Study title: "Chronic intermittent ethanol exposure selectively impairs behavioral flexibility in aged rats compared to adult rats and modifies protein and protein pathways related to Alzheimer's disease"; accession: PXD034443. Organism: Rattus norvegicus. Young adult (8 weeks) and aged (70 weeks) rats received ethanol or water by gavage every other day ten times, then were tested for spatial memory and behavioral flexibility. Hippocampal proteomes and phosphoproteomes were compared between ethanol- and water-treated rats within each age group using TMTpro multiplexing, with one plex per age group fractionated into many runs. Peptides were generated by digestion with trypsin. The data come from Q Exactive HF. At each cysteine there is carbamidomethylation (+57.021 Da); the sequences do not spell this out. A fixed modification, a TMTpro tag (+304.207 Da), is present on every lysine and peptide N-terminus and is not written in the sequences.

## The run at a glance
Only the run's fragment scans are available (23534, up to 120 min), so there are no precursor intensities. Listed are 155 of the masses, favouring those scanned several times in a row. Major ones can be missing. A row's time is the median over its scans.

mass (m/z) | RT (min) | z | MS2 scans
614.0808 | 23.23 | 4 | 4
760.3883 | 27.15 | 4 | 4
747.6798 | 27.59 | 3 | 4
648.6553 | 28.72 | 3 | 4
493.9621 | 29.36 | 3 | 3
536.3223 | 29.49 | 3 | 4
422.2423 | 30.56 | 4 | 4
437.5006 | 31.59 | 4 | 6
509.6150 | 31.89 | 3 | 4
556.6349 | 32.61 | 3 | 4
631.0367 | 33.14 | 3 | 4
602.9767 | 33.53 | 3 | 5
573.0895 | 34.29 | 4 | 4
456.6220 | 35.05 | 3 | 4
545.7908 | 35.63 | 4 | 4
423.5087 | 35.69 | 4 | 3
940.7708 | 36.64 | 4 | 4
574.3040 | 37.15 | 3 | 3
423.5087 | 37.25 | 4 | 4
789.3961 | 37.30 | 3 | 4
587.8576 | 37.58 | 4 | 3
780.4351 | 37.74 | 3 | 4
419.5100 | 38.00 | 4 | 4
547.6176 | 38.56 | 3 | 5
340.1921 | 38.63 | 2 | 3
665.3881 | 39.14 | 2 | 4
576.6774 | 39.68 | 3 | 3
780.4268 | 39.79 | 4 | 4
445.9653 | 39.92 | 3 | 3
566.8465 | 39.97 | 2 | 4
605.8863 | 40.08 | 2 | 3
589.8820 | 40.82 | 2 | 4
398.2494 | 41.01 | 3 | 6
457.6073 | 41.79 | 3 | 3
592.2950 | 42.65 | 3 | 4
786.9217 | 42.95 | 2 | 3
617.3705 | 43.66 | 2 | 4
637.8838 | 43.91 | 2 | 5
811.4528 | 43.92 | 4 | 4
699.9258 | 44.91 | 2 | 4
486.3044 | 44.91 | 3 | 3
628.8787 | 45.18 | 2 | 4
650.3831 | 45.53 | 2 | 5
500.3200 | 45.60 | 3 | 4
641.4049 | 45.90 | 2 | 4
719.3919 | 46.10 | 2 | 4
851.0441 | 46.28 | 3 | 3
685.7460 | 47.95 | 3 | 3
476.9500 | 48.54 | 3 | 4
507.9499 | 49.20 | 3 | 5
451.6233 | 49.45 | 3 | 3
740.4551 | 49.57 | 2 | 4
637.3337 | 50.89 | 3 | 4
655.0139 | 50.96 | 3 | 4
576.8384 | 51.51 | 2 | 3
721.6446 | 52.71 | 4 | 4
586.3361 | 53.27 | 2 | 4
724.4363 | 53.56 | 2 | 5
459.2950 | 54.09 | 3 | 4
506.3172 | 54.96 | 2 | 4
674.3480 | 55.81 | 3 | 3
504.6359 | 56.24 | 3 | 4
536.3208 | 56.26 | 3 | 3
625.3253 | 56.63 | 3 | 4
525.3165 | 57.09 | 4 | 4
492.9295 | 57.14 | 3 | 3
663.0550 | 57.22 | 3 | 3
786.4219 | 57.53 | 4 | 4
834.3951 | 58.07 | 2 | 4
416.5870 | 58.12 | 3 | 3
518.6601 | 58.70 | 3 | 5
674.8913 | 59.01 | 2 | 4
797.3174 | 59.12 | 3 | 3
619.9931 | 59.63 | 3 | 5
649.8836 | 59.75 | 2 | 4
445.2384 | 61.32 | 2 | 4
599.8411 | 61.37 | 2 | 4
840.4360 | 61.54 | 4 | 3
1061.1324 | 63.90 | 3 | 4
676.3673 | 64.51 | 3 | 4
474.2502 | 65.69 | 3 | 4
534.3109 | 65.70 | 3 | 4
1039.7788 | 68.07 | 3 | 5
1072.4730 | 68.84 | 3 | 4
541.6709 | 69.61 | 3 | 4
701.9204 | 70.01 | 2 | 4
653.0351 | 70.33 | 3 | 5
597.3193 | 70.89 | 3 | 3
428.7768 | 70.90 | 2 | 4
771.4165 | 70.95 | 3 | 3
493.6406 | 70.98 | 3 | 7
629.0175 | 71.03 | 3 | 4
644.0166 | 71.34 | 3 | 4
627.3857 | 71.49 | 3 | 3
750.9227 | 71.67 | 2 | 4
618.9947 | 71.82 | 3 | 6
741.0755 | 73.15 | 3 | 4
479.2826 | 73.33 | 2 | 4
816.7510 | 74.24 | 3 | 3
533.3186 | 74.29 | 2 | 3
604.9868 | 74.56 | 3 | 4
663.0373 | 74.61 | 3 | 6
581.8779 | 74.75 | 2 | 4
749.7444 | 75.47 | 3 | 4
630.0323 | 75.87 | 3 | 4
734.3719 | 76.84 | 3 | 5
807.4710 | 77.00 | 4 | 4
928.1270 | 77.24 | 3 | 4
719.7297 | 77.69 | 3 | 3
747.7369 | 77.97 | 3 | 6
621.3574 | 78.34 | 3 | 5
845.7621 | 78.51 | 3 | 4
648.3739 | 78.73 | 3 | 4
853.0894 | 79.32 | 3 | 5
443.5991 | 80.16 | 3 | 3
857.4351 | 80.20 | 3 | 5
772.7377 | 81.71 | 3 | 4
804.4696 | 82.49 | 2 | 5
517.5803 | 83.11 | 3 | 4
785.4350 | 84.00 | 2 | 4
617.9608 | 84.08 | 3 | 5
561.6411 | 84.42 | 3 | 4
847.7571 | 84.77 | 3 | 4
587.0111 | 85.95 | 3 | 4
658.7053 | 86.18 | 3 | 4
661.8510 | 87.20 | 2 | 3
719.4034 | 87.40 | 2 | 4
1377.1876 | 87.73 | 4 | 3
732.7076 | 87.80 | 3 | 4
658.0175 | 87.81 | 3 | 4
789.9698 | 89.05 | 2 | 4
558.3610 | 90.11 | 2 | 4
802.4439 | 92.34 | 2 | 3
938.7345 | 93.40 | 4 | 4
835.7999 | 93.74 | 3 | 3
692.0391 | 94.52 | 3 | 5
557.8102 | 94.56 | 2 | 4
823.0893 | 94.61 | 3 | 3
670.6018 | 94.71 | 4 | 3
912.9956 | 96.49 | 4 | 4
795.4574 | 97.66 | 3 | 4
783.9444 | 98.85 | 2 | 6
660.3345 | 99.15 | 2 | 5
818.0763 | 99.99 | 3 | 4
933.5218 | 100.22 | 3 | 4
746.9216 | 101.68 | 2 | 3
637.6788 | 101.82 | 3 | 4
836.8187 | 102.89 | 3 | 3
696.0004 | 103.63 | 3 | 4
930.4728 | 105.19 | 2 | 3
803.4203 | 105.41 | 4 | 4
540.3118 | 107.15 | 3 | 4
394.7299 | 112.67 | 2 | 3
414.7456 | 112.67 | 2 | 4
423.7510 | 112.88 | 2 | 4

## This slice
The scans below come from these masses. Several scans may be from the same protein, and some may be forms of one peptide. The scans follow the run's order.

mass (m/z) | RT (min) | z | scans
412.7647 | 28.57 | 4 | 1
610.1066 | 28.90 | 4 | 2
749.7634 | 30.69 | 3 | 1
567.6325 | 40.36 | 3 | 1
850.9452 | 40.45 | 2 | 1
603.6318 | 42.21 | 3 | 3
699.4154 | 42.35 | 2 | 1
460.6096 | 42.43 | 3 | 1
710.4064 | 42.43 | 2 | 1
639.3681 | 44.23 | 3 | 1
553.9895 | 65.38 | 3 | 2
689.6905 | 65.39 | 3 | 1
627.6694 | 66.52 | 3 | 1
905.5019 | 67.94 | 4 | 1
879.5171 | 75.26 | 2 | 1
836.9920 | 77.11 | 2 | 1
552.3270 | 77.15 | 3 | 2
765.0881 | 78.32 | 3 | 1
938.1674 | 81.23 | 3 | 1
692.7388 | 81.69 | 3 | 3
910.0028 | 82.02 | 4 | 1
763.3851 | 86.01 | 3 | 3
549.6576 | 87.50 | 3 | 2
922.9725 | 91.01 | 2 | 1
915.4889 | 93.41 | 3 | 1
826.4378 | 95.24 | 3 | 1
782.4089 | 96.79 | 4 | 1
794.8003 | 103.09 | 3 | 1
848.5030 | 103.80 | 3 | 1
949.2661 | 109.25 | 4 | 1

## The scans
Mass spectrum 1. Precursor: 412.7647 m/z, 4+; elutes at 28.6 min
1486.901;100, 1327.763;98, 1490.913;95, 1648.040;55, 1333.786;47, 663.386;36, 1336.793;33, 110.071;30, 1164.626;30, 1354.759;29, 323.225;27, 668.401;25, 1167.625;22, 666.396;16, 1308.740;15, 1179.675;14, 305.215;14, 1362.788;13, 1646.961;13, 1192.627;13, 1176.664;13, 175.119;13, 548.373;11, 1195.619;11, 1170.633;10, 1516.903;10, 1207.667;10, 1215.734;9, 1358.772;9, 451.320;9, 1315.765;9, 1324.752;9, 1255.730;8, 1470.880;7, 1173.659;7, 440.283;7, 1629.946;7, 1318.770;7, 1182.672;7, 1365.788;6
Proposed peptide: no reliable match

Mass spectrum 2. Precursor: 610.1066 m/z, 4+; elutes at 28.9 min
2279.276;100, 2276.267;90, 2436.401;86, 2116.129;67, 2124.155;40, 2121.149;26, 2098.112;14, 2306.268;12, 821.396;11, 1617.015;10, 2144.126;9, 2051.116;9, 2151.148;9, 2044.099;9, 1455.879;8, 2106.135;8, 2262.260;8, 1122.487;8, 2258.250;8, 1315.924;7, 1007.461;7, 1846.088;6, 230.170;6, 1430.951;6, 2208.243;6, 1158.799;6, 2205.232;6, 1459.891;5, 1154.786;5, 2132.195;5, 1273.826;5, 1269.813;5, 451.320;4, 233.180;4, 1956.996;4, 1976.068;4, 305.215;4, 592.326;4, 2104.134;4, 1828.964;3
Proposed peptide: SAEGGDADDKKK (very likely, 90%)
Protein: Plasma membrane calcium-transporting ATPase 2 (Atp2b2, P11506)
Fragment assignments: 451.320 -> y1, 1315.924 -> y3, 1430.951 -> y4, 1617.015 -> y6, 1846.088 -> y9, 592.326 -> b3, 821.396 -> b6, 1007.461 -> b8, 1122.487 -> b9, 305.215 -> cleaved tag

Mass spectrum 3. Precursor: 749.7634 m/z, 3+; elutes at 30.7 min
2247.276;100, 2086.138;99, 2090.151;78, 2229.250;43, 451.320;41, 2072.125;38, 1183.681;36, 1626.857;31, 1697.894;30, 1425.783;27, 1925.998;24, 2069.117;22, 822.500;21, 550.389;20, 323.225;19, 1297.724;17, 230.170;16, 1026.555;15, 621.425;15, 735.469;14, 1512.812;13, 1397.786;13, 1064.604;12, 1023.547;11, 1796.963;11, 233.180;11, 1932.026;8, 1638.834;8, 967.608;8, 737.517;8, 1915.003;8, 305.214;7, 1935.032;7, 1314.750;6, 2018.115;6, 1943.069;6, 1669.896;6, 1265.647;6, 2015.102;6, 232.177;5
Proposed peptide: KTETDNQSNAVK (near certain, 99%)
Protein: RNA uridylyltransferase (Tut4, A0A8I6GFX3)
Fragment assignments: 451.320 -> y1, 550.389 -> y2, 621.425 -> y3, 735.469 -> y4, 822.500 -> y5, 1064.604 -> y7, 737.517 -> b1, 967.608 -> b3, 1183.681 -> b5, 1297.724 -> b6, 1425.783 -> b7, 1512.812 -> b8, 1626.857 -> b9, 1697.894 -> b10, 1796.963 -> b11, 1397.786 -> a7, 1669.896 -> a10, 2247.276 -> parent, 305.214 -> cleaved tag

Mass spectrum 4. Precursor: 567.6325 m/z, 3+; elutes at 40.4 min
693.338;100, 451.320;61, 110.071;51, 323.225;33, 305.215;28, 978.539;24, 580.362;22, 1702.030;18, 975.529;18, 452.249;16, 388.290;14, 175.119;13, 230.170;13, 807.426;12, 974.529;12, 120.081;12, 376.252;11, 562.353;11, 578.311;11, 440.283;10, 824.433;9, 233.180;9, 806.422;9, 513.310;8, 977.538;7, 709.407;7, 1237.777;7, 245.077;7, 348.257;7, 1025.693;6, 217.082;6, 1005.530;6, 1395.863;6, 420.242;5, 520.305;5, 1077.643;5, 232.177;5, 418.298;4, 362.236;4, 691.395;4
Proposed peptide: GSEDLADEEK (near certain, 99%)
Protein: RCG31229 (Tmem278, A6IUS3)
Fragment assignments: 451.320 -> y1, 580.362 -> y2, 709.407 -> y3, 824.433 -> y4, 362.236 -> b1, 578.311 -> b3, 693.338 -> b4, 806.422 -> b5, 562.353 -> y2-H2O, 691.395 -> y3-H2O, 305.215 -> cleaved tag

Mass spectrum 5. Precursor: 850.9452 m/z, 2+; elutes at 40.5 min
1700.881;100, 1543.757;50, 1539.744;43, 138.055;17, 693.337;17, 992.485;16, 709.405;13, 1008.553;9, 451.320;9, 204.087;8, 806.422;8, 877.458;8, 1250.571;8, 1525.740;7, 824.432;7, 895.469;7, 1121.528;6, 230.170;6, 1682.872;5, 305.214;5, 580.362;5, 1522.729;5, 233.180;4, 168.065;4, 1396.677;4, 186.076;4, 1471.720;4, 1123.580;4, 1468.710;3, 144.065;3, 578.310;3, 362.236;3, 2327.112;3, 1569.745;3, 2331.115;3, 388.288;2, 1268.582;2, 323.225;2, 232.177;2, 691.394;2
Same neutral mass as scan 4, in a different charge state and at about the same time. Shared peaks include that scan's b1, b3, b4, b5, y1, y2, y3 and y4.
Proposed peptide: GSEDLADEEK (near certain, 99%)
Protein: RCG31229 (Tmem278, A6IUS3)
Fragment assignments: 451.320 -> y1, 580.362 -> y2, 709.405 -> y3, 824.432 -> y4, 895.469 -> y5, 1008.553 -> y6, 1123.580 -> y7, 362.236 -> b1, 578.310 -> b3, 693.337 -> b4, 806.422 -> b5, 877.458 -> b6, 992.485 -> b7, 1121.528 -> b8, 1250.571 -> b9, 691.394 -> y3-H2O, 1700.881 -> parent, 305.214 -> cleaved tag

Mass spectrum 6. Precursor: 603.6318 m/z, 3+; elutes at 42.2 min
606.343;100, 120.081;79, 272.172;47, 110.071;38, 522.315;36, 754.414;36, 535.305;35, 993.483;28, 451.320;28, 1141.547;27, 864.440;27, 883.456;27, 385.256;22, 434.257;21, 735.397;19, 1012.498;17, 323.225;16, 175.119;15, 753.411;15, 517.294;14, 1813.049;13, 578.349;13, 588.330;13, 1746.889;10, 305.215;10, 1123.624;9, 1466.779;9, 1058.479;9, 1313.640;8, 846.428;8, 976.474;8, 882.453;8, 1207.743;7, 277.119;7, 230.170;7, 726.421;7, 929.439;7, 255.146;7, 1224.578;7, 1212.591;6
Proposed peptide: ETAFEEEM[+15.9949]HLPR (near certain, 99%)
Protein: Gprc5b protein (Gprc5b, B2RZ13)
Fragment assignments: 175.119 -> y1, 272.172 -> y2, 385.256 -> y3, 522.315 -> y4, 434.257 -> b1, 535.305 -> b2, 606.343 -> b3, 753.411 -> b4, 882.453 -> b5, 255.146 -> y2-NH3, 517.294 -> b2-H2O, 588.330 -> b3-H2O, 735.397 -> b4-H2O, 864.440 -> b5-H2O, 993.483 -> b6-H2O, 578.349 -> a3, 277.119 -> int. FE, 110.071 -> Imm-H, 120.081 -> Imm-F, 305.215 -> cleaved tag

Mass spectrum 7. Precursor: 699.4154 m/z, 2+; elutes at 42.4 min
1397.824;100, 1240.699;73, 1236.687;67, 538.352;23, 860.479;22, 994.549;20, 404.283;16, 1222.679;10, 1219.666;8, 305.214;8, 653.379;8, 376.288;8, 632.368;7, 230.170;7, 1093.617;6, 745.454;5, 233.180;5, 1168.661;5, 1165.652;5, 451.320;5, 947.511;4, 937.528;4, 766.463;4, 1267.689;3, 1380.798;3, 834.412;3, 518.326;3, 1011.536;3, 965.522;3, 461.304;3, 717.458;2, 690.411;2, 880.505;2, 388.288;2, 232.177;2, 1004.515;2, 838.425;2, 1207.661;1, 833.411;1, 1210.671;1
Proposed peptide: VGGNLDSK (near certain, 99%)
Protein: Glutamate receptor 2 (Gria2, P19491) (or a close relative)
Fragment assignments: 451.320 -> y1, 538.352 -> y2, 653.379 -> y3, 766.463 -> y4, 880.505 -> y5, 937.528 -> y6, 994.549 -> y7, 404.283 -> b1, 461.304 -> b2, 518.326 -> b3, 632.368 -> b4, 745.454 -> b5, 860.479 -> b6, 947.511 -> b7, 376.288 -> a1, 717.458 -> a5, 690.411 -> parent-H2O++, 1397.824 -> parent, 305.214 -> cleaved tag

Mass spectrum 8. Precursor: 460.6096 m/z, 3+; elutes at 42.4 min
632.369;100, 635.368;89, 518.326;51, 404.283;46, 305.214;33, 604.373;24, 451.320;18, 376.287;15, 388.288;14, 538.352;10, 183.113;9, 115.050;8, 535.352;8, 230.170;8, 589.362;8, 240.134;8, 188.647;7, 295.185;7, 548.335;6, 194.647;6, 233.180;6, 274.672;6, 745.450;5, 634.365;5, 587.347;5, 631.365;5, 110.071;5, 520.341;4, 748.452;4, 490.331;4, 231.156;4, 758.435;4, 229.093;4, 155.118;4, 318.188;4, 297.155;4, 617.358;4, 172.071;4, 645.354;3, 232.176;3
Relative to scan 7, the neutral mass is about 18.01 Da lighter. Shared peaks include scan 7's b1, b3, b4, b5, y1 and y2. Moved by the same mass: scan 7's y3 to 635.368, y4 to 748.452.
Proposed peptide: VGGNLD[-18.0106]SK (likely, 75%); alternatively VGGNLDS[-18.0106]K (long shot, 15%)
Protein: Glutamate receptor 2 (Gria2, P19491) (or a close relative)
Fragment assignments (top candidate): 451.320 -> y1, 538.352 -> y2, 635.368 -> y3, 318.188 -> y3++, 748.452 -> y4, 404.283 -> b1, 518.326 -> b3, 632.369 -> b4, 745.450 -> b5, 520.341 -> y2-H2O, 617.358 -> y3-H2O, 376.287 -> a1, 490.331 -> a3, 604.373 -> a4, 115.050 -> int. GG, 172.071 -> int. GN, 229.093 -> int. GGN, 305.214 -> cleaved tag

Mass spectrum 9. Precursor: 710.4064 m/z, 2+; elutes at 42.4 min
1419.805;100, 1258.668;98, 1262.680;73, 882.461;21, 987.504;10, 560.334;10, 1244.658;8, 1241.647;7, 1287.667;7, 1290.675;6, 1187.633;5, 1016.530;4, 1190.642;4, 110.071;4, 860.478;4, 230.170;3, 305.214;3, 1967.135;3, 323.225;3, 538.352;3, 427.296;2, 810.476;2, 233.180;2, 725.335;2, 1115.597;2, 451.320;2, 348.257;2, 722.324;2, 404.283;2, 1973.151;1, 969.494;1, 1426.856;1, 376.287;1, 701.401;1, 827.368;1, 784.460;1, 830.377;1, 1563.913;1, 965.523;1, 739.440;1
Proposed peptide: VGGNLDSK plus a sodium ion in place of a proton (+21.982 Da), site not determined (toss-up, 40%)
Protein: Glutamate receptor 2 (Gria2, P19491) (or a close relative), if the peptide is right
Fragment assignments: 451.320 -> y1, 538.352 -> y2, 1016.530 -> y7, 404.283 -> b1, 882.461 -> b6, 969.494 -> b7, 376.287 -> a1, 701.401 -> parent-H2O++, 1419.805 -> parent, 305.214 -> cleaved tag

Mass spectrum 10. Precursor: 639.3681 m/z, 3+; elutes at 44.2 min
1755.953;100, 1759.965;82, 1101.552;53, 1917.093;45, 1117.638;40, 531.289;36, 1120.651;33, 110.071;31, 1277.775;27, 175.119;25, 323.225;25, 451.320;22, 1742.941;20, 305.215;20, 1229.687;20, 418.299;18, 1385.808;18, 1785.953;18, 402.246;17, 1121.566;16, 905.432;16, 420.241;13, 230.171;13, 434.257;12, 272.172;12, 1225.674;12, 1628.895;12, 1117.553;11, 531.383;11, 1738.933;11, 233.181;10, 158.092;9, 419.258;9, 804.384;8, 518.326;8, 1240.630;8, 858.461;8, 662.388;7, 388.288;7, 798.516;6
Proposed peptide: IIQRPVTTGDEGGLR (near certain, 99%)
Protein: Helicase-like transcription factor (Hltf, A0A8I6AF43)
Fragment assignments: 175.119 -> y1, 402.246 -> y4, 531.289 -> y5, 804.384 -> y8, 905.432 -> y9, 1101.552 -> y11, 418.299 -> b1, 531.383 -> b2, 1385.808 -> b10, 1628.895 -> b13, 158.092 -> y1-NH3, 1240.630 -> y12-NH3, 798.516 -> b4-NH3, 305.215 -> cleaved tag

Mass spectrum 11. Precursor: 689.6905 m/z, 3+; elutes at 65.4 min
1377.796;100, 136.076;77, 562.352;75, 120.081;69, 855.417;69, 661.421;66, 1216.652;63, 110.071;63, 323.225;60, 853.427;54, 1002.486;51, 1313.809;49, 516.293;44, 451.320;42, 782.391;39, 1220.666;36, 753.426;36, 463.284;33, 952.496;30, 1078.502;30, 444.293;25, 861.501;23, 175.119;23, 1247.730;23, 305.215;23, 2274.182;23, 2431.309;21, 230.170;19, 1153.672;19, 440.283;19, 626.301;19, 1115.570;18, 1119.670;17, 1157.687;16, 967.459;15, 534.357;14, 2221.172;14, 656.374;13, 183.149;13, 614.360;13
Proposed peptide: FSSGGDFLVAGVGQEHR (very likely, 90%)
Protein: U3 small nucleolar RNA-interacting protein 2 (Rrp9, F7EPW8)
Fragment assignments: 175.119 -> y1, 626.301 -> y5, 782.391 -> y7, 853.427 -> y8, 952.496 -> y9, 855.417 -> b6, 1002.486 -> b7, 1115.570 -> b8, 110.071 -> Imm-H, 120.081 -> Imm-F, 305.215 -> cleaved tag

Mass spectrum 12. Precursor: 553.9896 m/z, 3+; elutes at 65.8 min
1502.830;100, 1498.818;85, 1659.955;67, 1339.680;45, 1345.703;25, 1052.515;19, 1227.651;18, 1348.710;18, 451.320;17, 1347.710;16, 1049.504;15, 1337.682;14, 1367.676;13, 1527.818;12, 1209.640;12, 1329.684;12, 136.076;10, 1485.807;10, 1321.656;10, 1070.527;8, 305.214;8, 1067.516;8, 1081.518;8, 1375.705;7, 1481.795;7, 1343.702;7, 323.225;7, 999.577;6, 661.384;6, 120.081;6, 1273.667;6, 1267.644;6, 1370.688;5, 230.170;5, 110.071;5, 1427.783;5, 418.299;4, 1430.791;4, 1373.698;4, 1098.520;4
Proposed peptide: not identified

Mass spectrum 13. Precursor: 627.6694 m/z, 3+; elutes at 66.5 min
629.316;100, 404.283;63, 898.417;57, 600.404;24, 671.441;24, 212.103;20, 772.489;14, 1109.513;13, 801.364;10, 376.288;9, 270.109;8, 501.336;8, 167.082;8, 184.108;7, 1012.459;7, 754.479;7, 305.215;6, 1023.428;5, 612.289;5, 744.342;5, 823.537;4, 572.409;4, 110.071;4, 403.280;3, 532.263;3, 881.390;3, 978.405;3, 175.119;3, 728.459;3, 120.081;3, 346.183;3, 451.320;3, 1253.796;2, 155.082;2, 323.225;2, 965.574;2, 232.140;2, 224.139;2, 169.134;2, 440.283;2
Proposed peptide: VPVATPNPGDPWNGR (near certain, 99%)
Protein: E3 ubiquitin-protein ligase CBL (Cbl, A0A8I6G3R2)
Fragment assignments: 175.119 -> y1, 232.140 -> y2, 346.183 -> y3, 532.263 -> y4, 629.316 -> y5, 744.342 -> y6, 801.364 -> y7, 898.417 -> y8, 1012.459 -> y9, 1109.513 -> y10, 404.283 -> b1, 501.336 -> b2, 600.404 -> b3, 671.441 -> b4, 772.489 -> b5, 612.289 -> y5-NH3, 881.390 -> y8-NH3, 754.479 -> b5-H2O, 965.574 -> b7-H2O, 376.288 -> a1, 572.409 -> a3, 155.082 -> int. PG, 184.108 -> int. PN-CO, 212.103 -> int. PN, 270.109 -> int. PGD, 305.215 -> cleaved tag

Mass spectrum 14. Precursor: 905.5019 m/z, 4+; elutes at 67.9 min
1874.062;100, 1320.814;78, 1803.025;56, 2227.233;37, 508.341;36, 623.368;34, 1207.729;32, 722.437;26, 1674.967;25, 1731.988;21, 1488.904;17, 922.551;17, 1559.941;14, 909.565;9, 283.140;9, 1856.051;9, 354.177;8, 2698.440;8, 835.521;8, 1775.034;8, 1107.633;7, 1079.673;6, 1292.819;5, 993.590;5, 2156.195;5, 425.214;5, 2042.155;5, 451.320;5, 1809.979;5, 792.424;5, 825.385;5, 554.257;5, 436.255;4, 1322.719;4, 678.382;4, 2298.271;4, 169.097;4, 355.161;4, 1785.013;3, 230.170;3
Proposed peptide: KGDGLQLPAADGAAPANAAGSANASLVNGK (near certain, 99%)
Protein: Plasma membrane calcium-transporting ATPase 2 (Atp2b2, P11506)
Fragment assignments: 451.320 -> y1, 508.341 -> y2, 909.565 -> b3, 1079.673 -> b5, 1207.729 -> b6, 1320.814 -> b7, 1488.904 -> b9, 1559.941 -> b10, 1674.967 -> b11, 1731.988 -> b12, 1803.025 -> b13, 1874.062 -> b14, 2042.155 -> b16, 2156.195 -> b17, 2227.233 -> b18, 2298.271 -> b19, 2698.440 -> b24, 1785.013 -> b13-H2O, 1856.051 -> b14-H2O, 1292.819 -> a7, 1775.034 -> a13, 169.097 -> int. PA, 283.140 -> int. PAN, 354.177 -> int. APAN, 355.161 -> int. PAAD, 425.214 -> int. PANAA

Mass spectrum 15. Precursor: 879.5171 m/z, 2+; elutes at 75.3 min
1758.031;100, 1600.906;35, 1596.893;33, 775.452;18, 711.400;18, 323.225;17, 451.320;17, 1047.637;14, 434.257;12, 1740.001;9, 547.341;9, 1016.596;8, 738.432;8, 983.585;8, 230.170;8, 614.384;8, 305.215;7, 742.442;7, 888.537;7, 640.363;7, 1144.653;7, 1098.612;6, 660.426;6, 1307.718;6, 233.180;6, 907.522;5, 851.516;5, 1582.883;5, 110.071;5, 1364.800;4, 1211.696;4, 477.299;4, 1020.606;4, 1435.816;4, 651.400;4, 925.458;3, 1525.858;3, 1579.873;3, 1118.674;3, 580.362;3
Proposed peptide: EIIDLQQYK (near certain, 99%)
Protein: Vav guanine nucleotide exchange factor 3 (Vav3, F1LWB1)
Fragment assignments: 451.320 -> y1, 614.384 -> y2, 742.442 -> y3, 983.585 -> y5, 1098.612 -> y6, 1211.696 -> y7, 434.257 -> b1, 547.341 -> b2, 660.426 -> b3, 775.452 -> b4, 888.537 -> b5, 1016.596 -> b6, 1144.653 -> b7, 1307.718 -> b8, 1758.031 -> parent, 305.215 -> cleaved tag

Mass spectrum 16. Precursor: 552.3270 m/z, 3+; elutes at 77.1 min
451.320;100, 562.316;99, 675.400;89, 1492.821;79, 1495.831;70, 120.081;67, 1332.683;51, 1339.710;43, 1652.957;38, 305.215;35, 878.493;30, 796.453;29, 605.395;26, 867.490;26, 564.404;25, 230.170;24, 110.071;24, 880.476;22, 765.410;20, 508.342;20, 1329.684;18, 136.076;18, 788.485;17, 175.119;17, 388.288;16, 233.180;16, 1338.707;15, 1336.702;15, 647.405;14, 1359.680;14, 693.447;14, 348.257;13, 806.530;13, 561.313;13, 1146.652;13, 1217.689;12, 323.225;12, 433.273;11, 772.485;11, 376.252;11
Proposed peptide: GAEILADT[-18.0106]FK (toss-up, 55%); alternatively GAEILAD[-18.0106]TFK (long shot, 35%)
Protein: N(G),N(G)-dimethylarginine dimethylaminohydrolase 1 (Ddah1, O08557)
Fragment assignments (top candidate): 451.320 -> y1, 796.453 -> y4, 867.490 -> y5, 433.273 -> b2, 562.316 -> b3, 675.400 -> b4, 788.485 -> b5, 647.405 -> a4, 120.081 -> Imm-F, 305.215 -> cleaved tag

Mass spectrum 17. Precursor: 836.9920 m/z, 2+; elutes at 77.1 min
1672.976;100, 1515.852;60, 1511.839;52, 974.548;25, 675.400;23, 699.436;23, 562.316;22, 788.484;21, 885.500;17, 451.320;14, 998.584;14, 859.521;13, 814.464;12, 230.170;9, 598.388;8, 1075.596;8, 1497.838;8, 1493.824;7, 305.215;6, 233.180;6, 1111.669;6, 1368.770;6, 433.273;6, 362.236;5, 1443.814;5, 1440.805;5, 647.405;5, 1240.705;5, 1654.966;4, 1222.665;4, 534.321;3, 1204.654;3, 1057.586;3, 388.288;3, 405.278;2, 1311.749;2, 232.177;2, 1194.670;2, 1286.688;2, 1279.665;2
Proposed peptide: GAEILADTFK (near certain, 99%)
Protein: N(G),N(G)-dimethylarginine dimethylaminohydrolase 1 (Ddah1, O08557)
Fragment assignments: 451.320 -> y1, 598.388 -> y2, 699.436 -> y3, 814.464 -> y4, 885.500 -> y5, 998.584 -> y6, 1111.669 -> y7, 1240.705 -> y8, 1311.749 -> y9, 362.236 -> b1, 433.273 -> b2, 562.316 -> b3, 675.400 -> b4, 788.484 -> b5, 859.521 -> b6, 974.548 -> b7, 1075.596 -> b8, 1222.665 -> b9, 1057.586 -> b8-H2O, 1204.654 -> b9-H2O, 405.278 -> a2, 534.321 -> a3, 647.405 -> a4, 1194.670 -> a9, 1672.976 -> parent, 305.215 -> cleaved tag

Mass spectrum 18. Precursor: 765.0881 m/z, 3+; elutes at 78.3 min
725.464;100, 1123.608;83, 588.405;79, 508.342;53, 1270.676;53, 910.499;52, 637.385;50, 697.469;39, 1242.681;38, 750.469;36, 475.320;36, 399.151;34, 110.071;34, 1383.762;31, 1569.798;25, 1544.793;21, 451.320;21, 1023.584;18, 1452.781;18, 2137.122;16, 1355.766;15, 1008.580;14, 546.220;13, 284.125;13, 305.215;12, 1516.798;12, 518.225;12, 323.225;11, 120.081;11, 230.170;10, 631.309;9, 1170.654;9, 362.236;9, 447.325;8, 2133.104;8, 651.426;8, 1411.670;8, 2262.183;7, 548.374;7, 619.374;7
Proposed peptide: GIIHPGEDFLCLEGK (toss-up, 50%); alternatively GILHPGEDFLCLEGK (toss-up, 50%)
Protein: Plasma membrane calcium-transporting ATPase 2 (Atp2b2, P11506) (or a close relative)
Fragment assignments (top candidate): 451.320 -> y1, 508.342 -> y2, 637.385 -> y3, 750.469 -> y4, 910.499 -> y5, 1023.584 -> y6, 1170.654 -> y7, 362.236 -> b1, 475.320 -> b2, 588.405 -> b3, 725.464 -> b4, 1008.580 -> b7, 1123.608 -> b8, 1270.676 -> b9, 1383.762 -> b10, 619.374 -> y3-H2O, 447.325 -> a2, 697.469 -> a4, 1242.681 -> a9, 1355.766 -> a10, 284.125 -> int. PGE, 399.151 -> int. PGED, 546.220 -> int. PGEDF, 110.071 -> Imm-H, 120.081 -> Imm-F, 305.215 -> cleaved tag

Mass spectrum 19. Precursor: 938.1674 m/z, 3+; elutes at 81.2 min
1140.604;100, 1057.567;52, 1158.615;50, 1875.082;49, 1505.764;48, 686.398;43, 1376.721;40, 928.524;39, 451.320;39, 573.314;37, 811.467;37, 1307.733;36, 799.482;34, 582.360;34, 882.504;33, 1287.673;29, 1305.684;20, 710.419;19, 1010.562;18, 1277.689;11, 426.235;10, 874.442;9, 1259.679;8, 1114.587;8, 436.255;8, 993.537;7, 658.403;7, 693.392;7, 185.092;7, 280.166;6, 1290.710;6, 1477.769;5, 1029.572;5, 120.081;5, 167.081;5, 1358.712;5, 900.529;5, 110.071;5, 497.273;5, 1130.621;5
Proposed peptide: MHILEETFAEPSLQATQMK (near certain, 99%)
Protein: Myocardin related transcription factor B (Mrtfb, A0A8I6GJE3)
Fragment assignments: 451.320 -> y1, 582.360 -> y2, 710.419 -> y3, 811.467 -> y4, 882.504 -> y5, 1010.562 -> y6, 1307.733 -> y9, 436.255 -> b1, 573.314 -> b2, 686.398 -> b3, 799.482 -> b4, 928.524 -> b5, 1057.567 -> b6, 1158.615 -> b7, 1305.684 -> b8, 1376.721 -> b9, 1505.764 -> b10, 693.392 -> y3-NH3, 993.537 -> y6-NH3, 497.273 -> y6-NH3++, 1290.710 -> y9-NH3, 1140.604 -> b7-H2O, 1287.673 -> b8-H2O, 1358.712 -> b9-H2O, 658.403 -> a3, 900.529 -> a5, 1029.572 -> a6, 1130.621 -> a7, 1277.689 -> a8, 1477.769 -> a10, 167.081 -> int. PS-H2O, 185.092 -> int. PS, 426.235 -> int. PSLQ, 110.071 -> Imm-H, 120.081 -> Imm-F

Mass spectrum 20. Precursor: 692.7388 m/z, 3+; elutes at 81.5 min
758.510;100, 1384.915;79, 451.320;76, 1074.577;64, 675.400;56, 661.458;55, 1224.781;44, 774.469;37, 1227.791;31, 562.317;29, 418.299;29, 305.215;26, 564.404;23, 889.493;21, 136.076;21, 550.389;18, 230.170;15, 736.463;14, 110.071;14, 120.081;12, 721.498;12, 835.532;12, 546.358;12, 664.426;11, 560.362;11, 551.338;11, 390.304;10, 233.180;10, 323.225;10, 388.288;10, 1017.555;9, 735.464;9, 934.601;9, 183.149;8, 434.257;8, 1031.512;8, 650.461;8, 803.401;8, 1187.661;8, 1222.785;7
Proposed peptide: EQLVDQGIMPPLK (near certain, 99%)
Protein: Myocardin related transcription factor B (Mrtfb, A0A8I6GJE3)
Fragment assignments: 451.320 -> y1, 564.404 -> y2, 661.458 -> y3, 758.510 -> y4, 434.257 -> b1, 562.317 -> b2, 675.400 -> b3, 774.469 -> b4, 889.493 -> b5, 1017.555 -> b6, 1074.577 -> b7, 1187.661 -> b8, 305.215 -> cleaved tag

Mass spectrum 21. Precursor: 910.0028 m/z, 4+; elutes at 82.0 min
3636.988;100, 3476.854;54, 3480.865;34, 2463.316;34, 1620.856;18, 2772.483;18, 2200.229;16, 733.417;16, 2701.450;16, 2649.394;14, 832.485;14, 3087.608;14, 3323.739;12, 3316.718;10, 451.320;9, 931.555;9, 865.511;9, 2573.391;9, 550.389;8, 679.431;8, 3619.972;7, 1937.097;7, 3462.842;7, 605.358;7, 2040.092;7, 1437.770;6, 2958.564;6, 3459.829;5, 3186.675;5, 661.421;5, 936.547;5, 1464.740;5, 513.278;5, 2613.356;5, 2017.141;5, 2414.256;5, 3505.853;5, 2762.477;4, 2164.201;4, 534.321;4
Proposed peptide: SVVAPVREEYADFKPFEQAWEVK (very likely, 90%)
Protein: Reticulon-4 (Rtn4, Q9JK11)
Fragment assignments: 451.320 -> y1, 550.389 -> y2, 679.431 -> y3, 865.511 -> y4, 936.547 -> y5, 1437.770 -> y9, 2017.141 -> y11, 661.421 -> b4, 1620.856 -> b12, 2200.229 -> b14, 2573.391 -> b17, 2701.450 -> b18, 2772.483 -> b19, 2958.564 -> b20, 3087.608 -> b21, 3186.675 -> b22, 3636.988 -> parent

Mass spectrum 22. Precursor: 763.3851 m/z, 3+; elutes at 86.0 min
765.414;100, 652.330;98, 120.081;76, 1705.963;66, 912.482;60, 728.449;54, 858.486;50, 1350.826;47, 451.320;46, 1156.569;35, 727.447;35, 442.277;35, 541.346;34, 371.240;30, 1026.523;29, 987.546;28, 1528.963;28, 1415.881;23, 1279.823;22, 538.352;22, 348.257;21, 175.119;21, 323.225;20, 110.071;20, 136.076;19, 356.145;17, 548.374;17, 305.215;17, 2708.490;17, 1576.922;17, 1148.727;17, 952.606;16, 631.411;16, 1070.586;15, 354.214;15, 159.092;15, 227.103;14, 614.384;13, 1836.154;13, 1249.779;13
Proposed peptide: TMDIFNEM[+15.9949]QMSVVAPVR (near certain, 98%)
Protein: Reticulon-4 (Rtn4, Q9JK11)
Fragment assignments: 175.119 -> y1, 371.240 -> y3, 442.277 -> y4, 541.346 -> y5, 727.447 -> y7, 858.486 -> y8, 652.330 -> b3, 765.414 -> b4, 912.482 -> b5, 1026.523 -> b6, 354.214 -> y3-NH3, 120.081 -> Imm-F, 305.215 -> cleaved tag

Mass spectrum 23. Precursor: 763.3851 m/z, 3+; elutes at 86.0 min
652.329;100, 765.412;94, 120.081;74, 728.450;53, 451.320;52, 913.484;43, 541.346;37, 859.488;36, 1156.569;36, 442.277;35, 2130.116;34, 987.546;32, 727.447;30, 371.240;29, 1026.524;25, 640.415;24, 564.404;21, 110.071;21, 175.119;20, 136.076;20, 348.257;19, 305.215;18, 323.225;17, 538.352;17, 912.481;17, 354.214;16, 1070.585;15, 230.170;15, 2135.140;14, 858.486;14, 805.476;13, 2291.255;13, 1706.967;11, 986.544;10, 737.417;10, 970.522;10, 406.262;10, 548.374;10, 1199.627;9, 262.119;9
The same precursor as scan 22 and at about the same time. Recurring here: scan 22's b5, b6, y1, y3, y4, y5, y7 and y8.
Proposed peptide: TMDIFNEM[+15.9949]QMSVVAPVR (near certain, 99%)
Protein: Reticulon-4 (Rtn4, Q9JK11)
Fragment assignments: 175.119 -> y1, 371.240 -> y3, 442.277 -> y4, 541.346 -> y5, 640.415 -> y6, 727.447 -> y7, 858.486 -> y8, 986.544 -> y9, 406.262 -> b1, 652.329 -> b3, 765.412 -> b4, 912.481 -> b5, 1026.524 -> b6, 354.214 -> y3-NH3, 737.417 -> a4, 262.119 -> int. FN, 120.081 -> Imm-F, 305.215 -> cleaved tag

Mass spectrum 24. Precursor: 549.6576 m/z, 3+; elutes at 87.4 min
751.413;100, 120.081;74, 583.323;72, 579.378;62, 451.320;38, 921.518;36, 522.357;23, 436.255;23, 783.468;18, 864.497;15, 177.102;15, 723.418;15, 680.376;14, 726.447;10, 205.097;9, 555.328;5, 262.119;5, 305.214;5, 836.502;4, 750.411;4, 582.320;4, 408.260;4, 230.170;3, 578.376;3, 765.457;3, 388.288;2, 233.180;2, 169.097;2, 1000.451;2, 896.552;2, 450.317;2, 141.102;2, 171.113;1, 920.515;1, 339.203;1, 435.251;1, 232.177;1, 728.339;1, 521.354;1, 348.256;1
Proposed peptide: MFPALGFGAK (near certain, 99%)
Protein: Copine-5 (Cpne5, A0A8I6A0U5)
Fragment assignments: 451.320 -> y1, 522.357 -> y2, 579.378 -> y3, 726.447 -> y4, 783.468 -> y5, 896.552 -> y6, 436.255 -> b1, 583.323 -> b2, 680.376 -> b3, 751.413 -> b4, 864.497 -> b5, 921.518 -> b6, 408.260 -> a1, 555.328 -> a2, 723.418 -> a4, 836.502 -> a5, 141.102 -> int. PA-CO, 169.097 -> int. PA, 171.113 -> int. LG, 177.102 -> int. GF-CO, 205.097 -> int. GF, 262.119 -> int. GFG, 339.203 -> int. PALG, 120.081 -> Imm-F, 305.214 -> cleaved tag

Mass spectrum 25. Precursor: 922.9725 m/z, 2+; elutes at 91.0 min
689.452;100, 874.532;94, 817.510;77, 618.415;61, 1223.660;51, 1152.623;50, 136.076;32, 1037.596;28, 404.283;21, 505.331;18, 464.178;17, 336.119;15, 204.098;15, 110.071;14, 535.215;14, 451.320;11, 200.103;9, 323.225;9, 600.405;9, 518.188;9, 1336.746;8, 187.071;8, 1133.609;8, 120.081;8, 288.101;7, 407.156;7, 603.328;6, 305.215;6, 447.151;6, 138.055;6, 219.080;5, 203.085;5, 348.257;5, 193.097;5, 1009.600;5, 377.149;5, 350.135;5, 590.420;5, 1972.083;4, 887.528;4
Proposed peptide: VTIAQGYDALSSMAN (near certain, 99%)
Protein: proton-translocating NAD(P)(+) transhydrogenase (Nnt, A0A8I6A0P0)
Fragment assignments: 204.098 -> y2, 404.283 -> b1, 505.331 -> b2, 618.415 -> b3, 689.452 -> b4, 817.510 -> b5, 874.532 -> b6, 1037.596 -> b7, 1152.623 -> b8, 1223.660 -> b9, 1336.746 -> b10, 187.071 -> y2-NH3, 600.405 -> b3-H2O, 590.420 -> a3, 1009.600 -> a7, 200.103 -> int. AQ, 203.085 -> int. MA, 219.080 -> int. SM, 336.119 -> int. GYD, 350.135 -> int. YDA, 377.149 -> int. SSMA, 407.156 -> int. GYDA, 464.178 -> int. QGYD, 136.076 -> Imm-Y, 305.215 -> cleaved tag

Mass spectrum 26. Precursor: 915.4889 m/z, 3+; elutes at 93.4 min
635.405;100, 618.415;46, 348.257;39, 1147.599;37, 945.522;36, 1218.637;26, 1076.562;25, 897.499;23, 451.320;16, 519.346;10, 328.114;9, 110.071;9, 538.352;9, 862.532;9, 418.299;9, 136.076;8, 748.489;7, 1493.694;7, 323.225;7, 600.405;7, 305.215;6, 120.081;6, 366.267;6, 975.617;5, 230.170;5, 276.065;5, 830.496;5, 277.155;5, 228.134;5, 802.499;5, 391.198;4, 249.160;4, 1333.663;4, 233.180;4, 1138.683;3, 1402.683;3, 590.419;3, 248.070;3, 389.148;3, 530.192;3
Proposed peptide: LTVPDDMAAN[+0.9840]CIYLNIPSK (near certain, 99%)
Protein: N(G),N(G)-dimethylarginine dimethylaminohydrolase 1 (Ddah1, O08557)
Fragment assignments: 451.320 -> y1, 538.352 -> y2, 635.405 -> y3, 748.489 -> y4, 862.532 -> y5, 975.617 -> y6, 1138.683 -> y7, 418.299 -> b1, 519.346 -> b2, 618.415 -> b3, 830.496 -> b5, 945.522 -> b6, 1076.562 -> b7, 1147.599 -> b8, 1218.637 -> b9, 1333.663 -> b10, 1493.694 -> b11, 600.405 -> b3-H2O, 590.419 -> a3, 802.499 -> a5, 228.134 -> int. LN, 248.070 -> int. N[+0.9840]C-CO, 249.160 -> int. IY-CO, 276.065 -> int. N[+0.9840]C, 277.155 -> int. IY, 328.114 -> int. PDD, 389.148 -> int. N[+0.9840]CI, 391.198 -> int. YLN, 530.192 -> int. PDDMA, 136.076 -> Imm-Y, 305.215 -> cleaved tag

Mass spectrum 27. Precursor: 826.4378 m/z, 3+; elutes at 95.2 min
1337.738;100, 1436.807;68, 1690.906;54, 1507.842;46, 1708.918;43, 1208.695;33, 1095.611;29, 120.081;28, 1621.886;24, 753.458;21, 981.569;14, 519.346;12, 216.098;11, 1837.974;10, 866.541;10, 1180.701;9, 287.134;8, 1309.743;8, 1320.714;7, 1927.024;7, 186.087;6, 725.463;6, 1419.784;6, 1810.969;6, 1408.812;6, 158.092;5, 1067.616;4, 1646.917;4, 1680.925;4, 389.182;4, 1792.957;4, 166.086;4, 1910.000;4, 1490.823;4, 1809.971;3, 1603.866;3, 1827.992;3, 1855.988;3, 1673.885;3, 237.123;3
Proposed peptide: LTPHIDNLEVANSFAVTNAF (near certain, 99%)
Protein: Glutamate receptor 2 (Gria2, P19491)
Fragment assignments: 166.086 -> y1, 237.123 -> y2, 519.346 -> b2, 753.458 -> b4, 866.541 -> b5, 981.569 -> b6, 1095.611 -> b7, 1208.695 -> b8, 1337.738 -> b9, 1436.807 -> b10, 1507.842 -> b11, 1621.886 -> b12, 1708.918 -> b13, 1855.988 -> b14, 1927.024 -> b15, 1320.714 -> b9-NH3, 1419.784 -> b10-NH3, 1490.823 -> b11-NH3, 1603.866 -> b12-H2O, 1690.906 -> b13-H2O, 1837.974 -> b14-H2O, 1910.000 -> b15-NH3, 725.463 -> a4, 1067.616 -> a7, 1180.701 -> a8, 1309.743 -> a9, 1408.812 -> a10, 1680.925 -> a13, 1827.992 -> a14, 158.092 -> int. AN-CO, 186.087 -> int. AN, 216.098 -> int. TN, 287.134 -> int. TNA, 120.081 -> Imm-F

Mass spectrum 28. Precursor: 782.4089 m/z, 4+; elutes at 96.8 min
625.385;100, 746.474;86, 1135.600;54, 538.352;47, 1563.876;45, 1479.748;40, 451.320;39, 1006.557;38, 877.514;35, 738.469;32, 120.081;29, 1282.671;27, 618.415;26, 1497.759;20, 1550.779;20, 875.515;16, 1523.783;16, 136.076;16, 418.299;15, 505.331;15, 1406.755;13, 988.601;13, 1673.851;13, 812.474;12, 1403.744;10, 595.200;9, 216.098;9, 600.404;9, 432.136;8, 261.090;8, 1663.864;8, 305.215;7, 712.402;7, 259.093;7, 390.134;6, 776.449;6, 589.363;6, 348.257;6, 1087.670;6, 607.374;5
Proposed peptide: ISLQMEEFNTAIYSNDDLLSSK (near certain, 99%)
Protein: Reticulon-4 (Rtn4, Q9JK11)
Fragment assignments: 451.320 -> y1, 538.352 -> y2, 625.385 -> y3, 738.469 -> y4, 418.299 -> b1, 505.331 -> b2, 618.415 -> b3, 746.474 -> b4, 877.514 -> b5, 1006.557 -> b6, 1135.600 -> b7, 1282.671 -> b8, 1497.759 -> b10, 607.374 -> y3-H2O, 600.404 -> b3-H2O, 1479.748 -> b10-H2O, 1550.779 -> b11-H2O, 1663.864 -> b12-H2O, 216.098 -> int. NT, 259.093 -> int. EE, 261.090 -> int. ME, 390.134 -> int. MEE, 432.136 -> int. SNDD, 120.081 -> Imm-F, 136.076 -> Imm-Y, 305.215 -> cleaved tag

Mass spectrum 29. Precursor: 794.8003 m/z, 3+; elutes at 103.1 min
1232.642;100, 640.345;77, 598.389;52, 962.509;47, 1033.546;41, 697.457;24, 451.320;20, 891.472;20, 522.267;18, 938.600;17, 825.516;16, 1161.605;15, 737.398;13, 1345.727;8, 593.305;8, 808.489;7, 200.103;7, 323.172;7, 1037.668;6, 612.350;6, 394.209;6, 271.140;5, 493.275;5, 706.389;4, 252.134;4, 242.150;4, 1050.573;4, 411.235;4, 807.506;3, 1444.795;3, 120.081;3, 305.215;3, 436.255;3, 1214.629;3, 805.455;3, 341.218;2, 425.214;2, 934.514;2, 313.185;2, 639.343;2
Proposed peptide: MGFPPGAAQALVLQVFK (near certain, 99%)
Protein: NudC domain containing 3 (Nudcd3, A0A8I6A4I4)
Fragment assignments: 451.320 -> y1, 598.389 -> y2, 697.457 -> y3, 825.516 -> y4, 938.600 -> y5, 1037.668 -> y6, 436.255 -> b1, 493.275 -> b2, 640.345 -> b3, 737.398 -> b4, 891.472 -> b6, 962.509 -> b7, 1033.546 -> b8, 1161.605 -> b9, 1232.642 -> b10, 1345.727 -> b11, 1444.795 -> b12, 807.506 -> y4-H2O, 808.489 -> y4-NH3, 1214.629 -> b10-H2O, 612.350 -> a3, 934.514 -> a7, 200.103 -> int. AQ, 242.150 -> int. LQ, 252.134 -> int. PPG, 271.140 -> int. AAQ, 313.185 -> int. QAL, 323.172 -> int. PPGA, 341.218 -> int. VLQ, 394.209 -> int. PPGAA, 425.214 -> int. PGAAQ, 522.267 -> int. PPGAAQ, 120.081 -> Imm-F, 305.215 -> cleaved tag

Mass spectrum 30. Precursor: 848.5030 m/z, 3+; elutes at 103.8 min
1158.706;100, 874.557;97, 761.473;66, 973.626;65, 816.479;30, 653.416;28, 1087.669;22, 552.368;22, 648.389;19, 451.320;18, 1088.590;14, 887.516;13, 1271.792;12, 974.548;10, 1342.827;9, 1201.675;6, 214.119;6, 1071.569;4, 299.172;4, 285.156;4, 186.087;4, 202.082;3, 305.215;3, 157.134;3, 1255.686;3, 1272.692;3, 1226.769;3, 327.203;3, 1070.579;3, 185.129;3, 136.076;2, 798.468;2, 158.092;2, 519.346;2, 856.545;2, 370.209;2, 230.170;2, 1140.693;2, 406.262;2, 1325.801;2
Proposed peptide: TLELLVNAIAINSAYTTK (near certain, 99%)
Protein: Plasma membrane calcium-transporting ATPase 2 (Atp2b2, P11506)
Fragment assignments: 451.320 -> y1, 552.368 -> y2, 653.416 -> y3, 816.479 -> y4, 887.516 -> y5, 974.548 -> y6, 1088.590 -> y7, 1201.675 -> y8, 406.262 -> b1, 519.346 -> b2, 648.389 -> b3, 761.473 -> b4, 874.557 -> b5, 973.626 -> b6, 1087.669 -> b7, 1158.706 -> b8, 1271.792 -> b9, 1342.827 -> b10, 798.468 -> y4-H2O, 1070.579 -> y7-H2O, 1071.569 -> y7-NH3, 1255.686 -> y9-NH3, 856.545 -> b5-H2O, 1140.693 -> b8-H2O, 1325.801 -> b10-NH3, 157.134 -> int. AI-CO, 158.092 -> int. NA-CO, 185.129 -> int. AI, 186.087 -> int. NA, 202.082 -> int. NS, 214.119 -> int. VN, 285.156 -> int. VNA, 299.172 -> int. NAI, 327.203 -> int. LVN, 370.209 -> int. NAIA, 136.076 -> Imm-Y, 305.215 -> cleaved tag

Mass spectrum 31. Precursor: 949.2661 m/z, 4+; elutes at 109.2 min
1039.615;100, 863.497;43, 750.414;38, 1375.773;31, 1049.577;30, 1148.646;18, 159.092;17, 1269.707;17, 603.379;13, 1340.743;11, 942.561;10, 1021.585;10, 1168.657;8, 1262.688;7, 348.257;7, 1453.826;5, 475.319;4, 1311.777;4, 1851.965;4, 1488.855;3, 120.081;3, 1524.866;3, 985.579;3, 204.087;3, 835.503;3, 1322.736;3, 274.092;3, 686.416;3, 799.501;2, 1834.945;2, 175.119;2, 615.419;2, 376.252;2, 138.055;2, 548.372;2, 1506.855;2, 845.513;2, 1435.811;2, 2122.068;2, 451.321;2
Proposed peptide: AVQM[+15.9949]LWVNLIM[+15.9949]DTFASLALATEPPTETLLLR (near certain, 99%)
Protein: Plasma membrane calcium-transporting ATPase 2 (Atp2b2, P11506)
Fragment assignments: 175.119 -> y1, 615.419 -> y5, 845.513 -> y7, 942.561 -> y8, 1039.615 -> y9, 1168.657 -> y10, 1269.707 -> y11, 1340.743 -> y12, 1453.826 -> y13, 1524.866 -> y14, 376.252 -> b1, 475.319 -> b2, 603.379 -> b3, 750.414 -> b4, 863.497 -> b5, 1049.577 -> b6, 1148.646 -> b7, 1262.688 -> b8, 1375.773 -> b9, 1488.855 -> b10, 1851.965 -> b13, 1322.736 -> y12-H2O, 1435.811 -> y13-H2O, 1506.855 -> y14-H2O, 686.416 -> b4-CH4SO, 799.501 -> b5-CH4SO, 985.579 -> b6-CH4SO, 1311.777 -> b9-CH4SO, 1834.945 -> b13-NH3, 348.257 -> a1, 835.503 -> a5, 1021.585 -> a6, 120.081 -> Imm-F, 159.092 -> Imm-W

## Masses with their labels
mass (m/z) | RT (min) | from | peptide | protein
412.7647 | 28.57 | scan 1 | unlabelled | -
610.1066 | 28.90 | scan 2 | SAEGGDADDKKK | Atp2b2
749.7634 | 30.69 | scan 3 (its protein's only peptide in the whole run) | KTETDNQSNAVK | Tut4 (rests on one peptide)
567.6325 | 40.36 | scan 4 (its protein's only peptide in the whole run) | GSEDLADEEK | Tmem278 (rests on one peptide)
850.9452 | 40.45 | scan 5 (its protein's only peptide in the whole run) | GSEDLADEEK | Tmem278 (rests on one peptide)
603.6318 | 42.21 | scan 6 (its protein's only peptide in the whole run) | ETAFEEEM[+15.9949]HLPR | Gprc5b (rests on one peptide)
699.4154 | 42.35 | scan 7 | VGGNLDSK | Gria2 (or a close relative)
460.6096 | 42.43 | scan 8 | VGGNLD[-18.0106]SK (site uncertain) | Gria2 (or a close relative)
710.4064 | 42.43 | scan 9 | VGGNLDSK and a sodium ion in place of a proton (+21.982 Da), position not fixed by the fragments (only a guess) | Gria2 (or a close relative), if the peptide is right
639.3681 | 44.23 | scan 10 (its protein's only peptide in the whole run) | IIQRPVTTGDEGGLR | Hltf (rests on one peptide)
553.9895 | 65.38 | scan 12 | unlabelled | -
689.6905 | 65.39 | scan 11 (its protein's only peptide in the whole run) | FSSGGDFLVAGVGQEHR | Rrp9 (rests on one peptide)
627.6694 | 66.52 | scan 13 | VPVATPNPGDPWNGR | Cbl
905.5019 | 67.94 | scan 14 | KGDGLQLPAADGAAPANAAGSANASLVNGK | Atp2b2
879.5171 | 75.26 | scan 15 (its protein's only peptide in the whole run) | EIIDLQQYK | Vav3 (rests on one peptide)
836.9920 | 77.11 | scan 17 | GAEILADTFK | Ddah1
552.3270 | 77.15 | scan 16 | GAEILADT[-18.0106]FK (site uncertain) | Ddah1
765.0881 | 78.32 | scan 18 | GIIHPGEDFLCLEGK (I or L uncertain) | Atp2b2 (or a close relative)
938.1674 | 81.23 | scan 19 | MHILEETFAEPSLQATQMK | Mrtfb
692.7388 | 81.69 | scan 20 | EQLVDQGIMPPLK | Mrtfb
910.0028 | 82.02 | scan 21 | SVVAPVREEYADFKPFEQAWEVK | Rtn4
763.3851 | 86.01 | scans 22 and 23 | TMDIFNEM[+15.9949]QMSVVAPVR | Rtn4
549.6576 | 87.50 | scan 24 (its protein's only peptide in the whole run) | MFPALGFGAK | Cpne5 (rests on one peptide)
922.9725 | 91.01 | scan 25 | VTIAQGYDALSSMAN | Nnt
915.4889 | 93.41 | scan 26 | LTVPDDMAAN[+0.9840]CIYLNIPSK | Ddah1
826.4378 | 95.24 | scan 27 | LTPHIDNLEVANSFAVTNAF | Gria2
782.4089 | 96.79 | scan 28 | ISLQMEEFNTAIYSNDDLLSSK | Rtn4
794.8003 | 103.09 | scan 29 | MGFPPGAAQALVLQVFK | Nudcd3
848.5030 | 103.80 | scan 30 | TLELLVNAIAINSAYTTK | Atp2b2
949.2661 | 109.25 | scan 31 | AVQM[+15.9949]LWVNLIM[+15.9949]DTFASLALATEPPTETLLLR | Atp2b2

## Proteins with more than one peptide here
- Scans 2, 14, 18, 30 and 31: 5 peptides of Plasma membrane calcium-transporting ATPase 2 (Atp2b2, P11506). These scans cover residues 306-335, 364-375, 534-551, 746-760 and 907-937 of its 1243 residues. 1 of the peptides could also come from a close relative.
- Scans 7, 8 and 27: 2 peptides of Glutamate receptor 2 (Gria2, P19491). These scans cover residues 58-77 and 744-751 of its 883 residues. 1 of the peptides could also come from a close relative. Scan 9 may belong here too.
- Scans 16, 17 and 26: 2 peptides of N(G),N(G)-dimethylarginine dimethylaminohydrolase 1 (Ddah1, O08557). These scans cover residues 150-159 and 212-230 of its 285 residues.
- Scans 19 and 20: 2 peptides of Myocardin related transcription factor B (Mrtfb, A0A8I6GJE3). These scans cover residues 98-110 and 147-165 of its 1124 residues.
- Scans 21, 22, 23 and 28: 3 peptides of Reticulon-4 (Rtn4, Q9JK11). These scans cover residues 347-379 and 802-823 of its 1163 residues.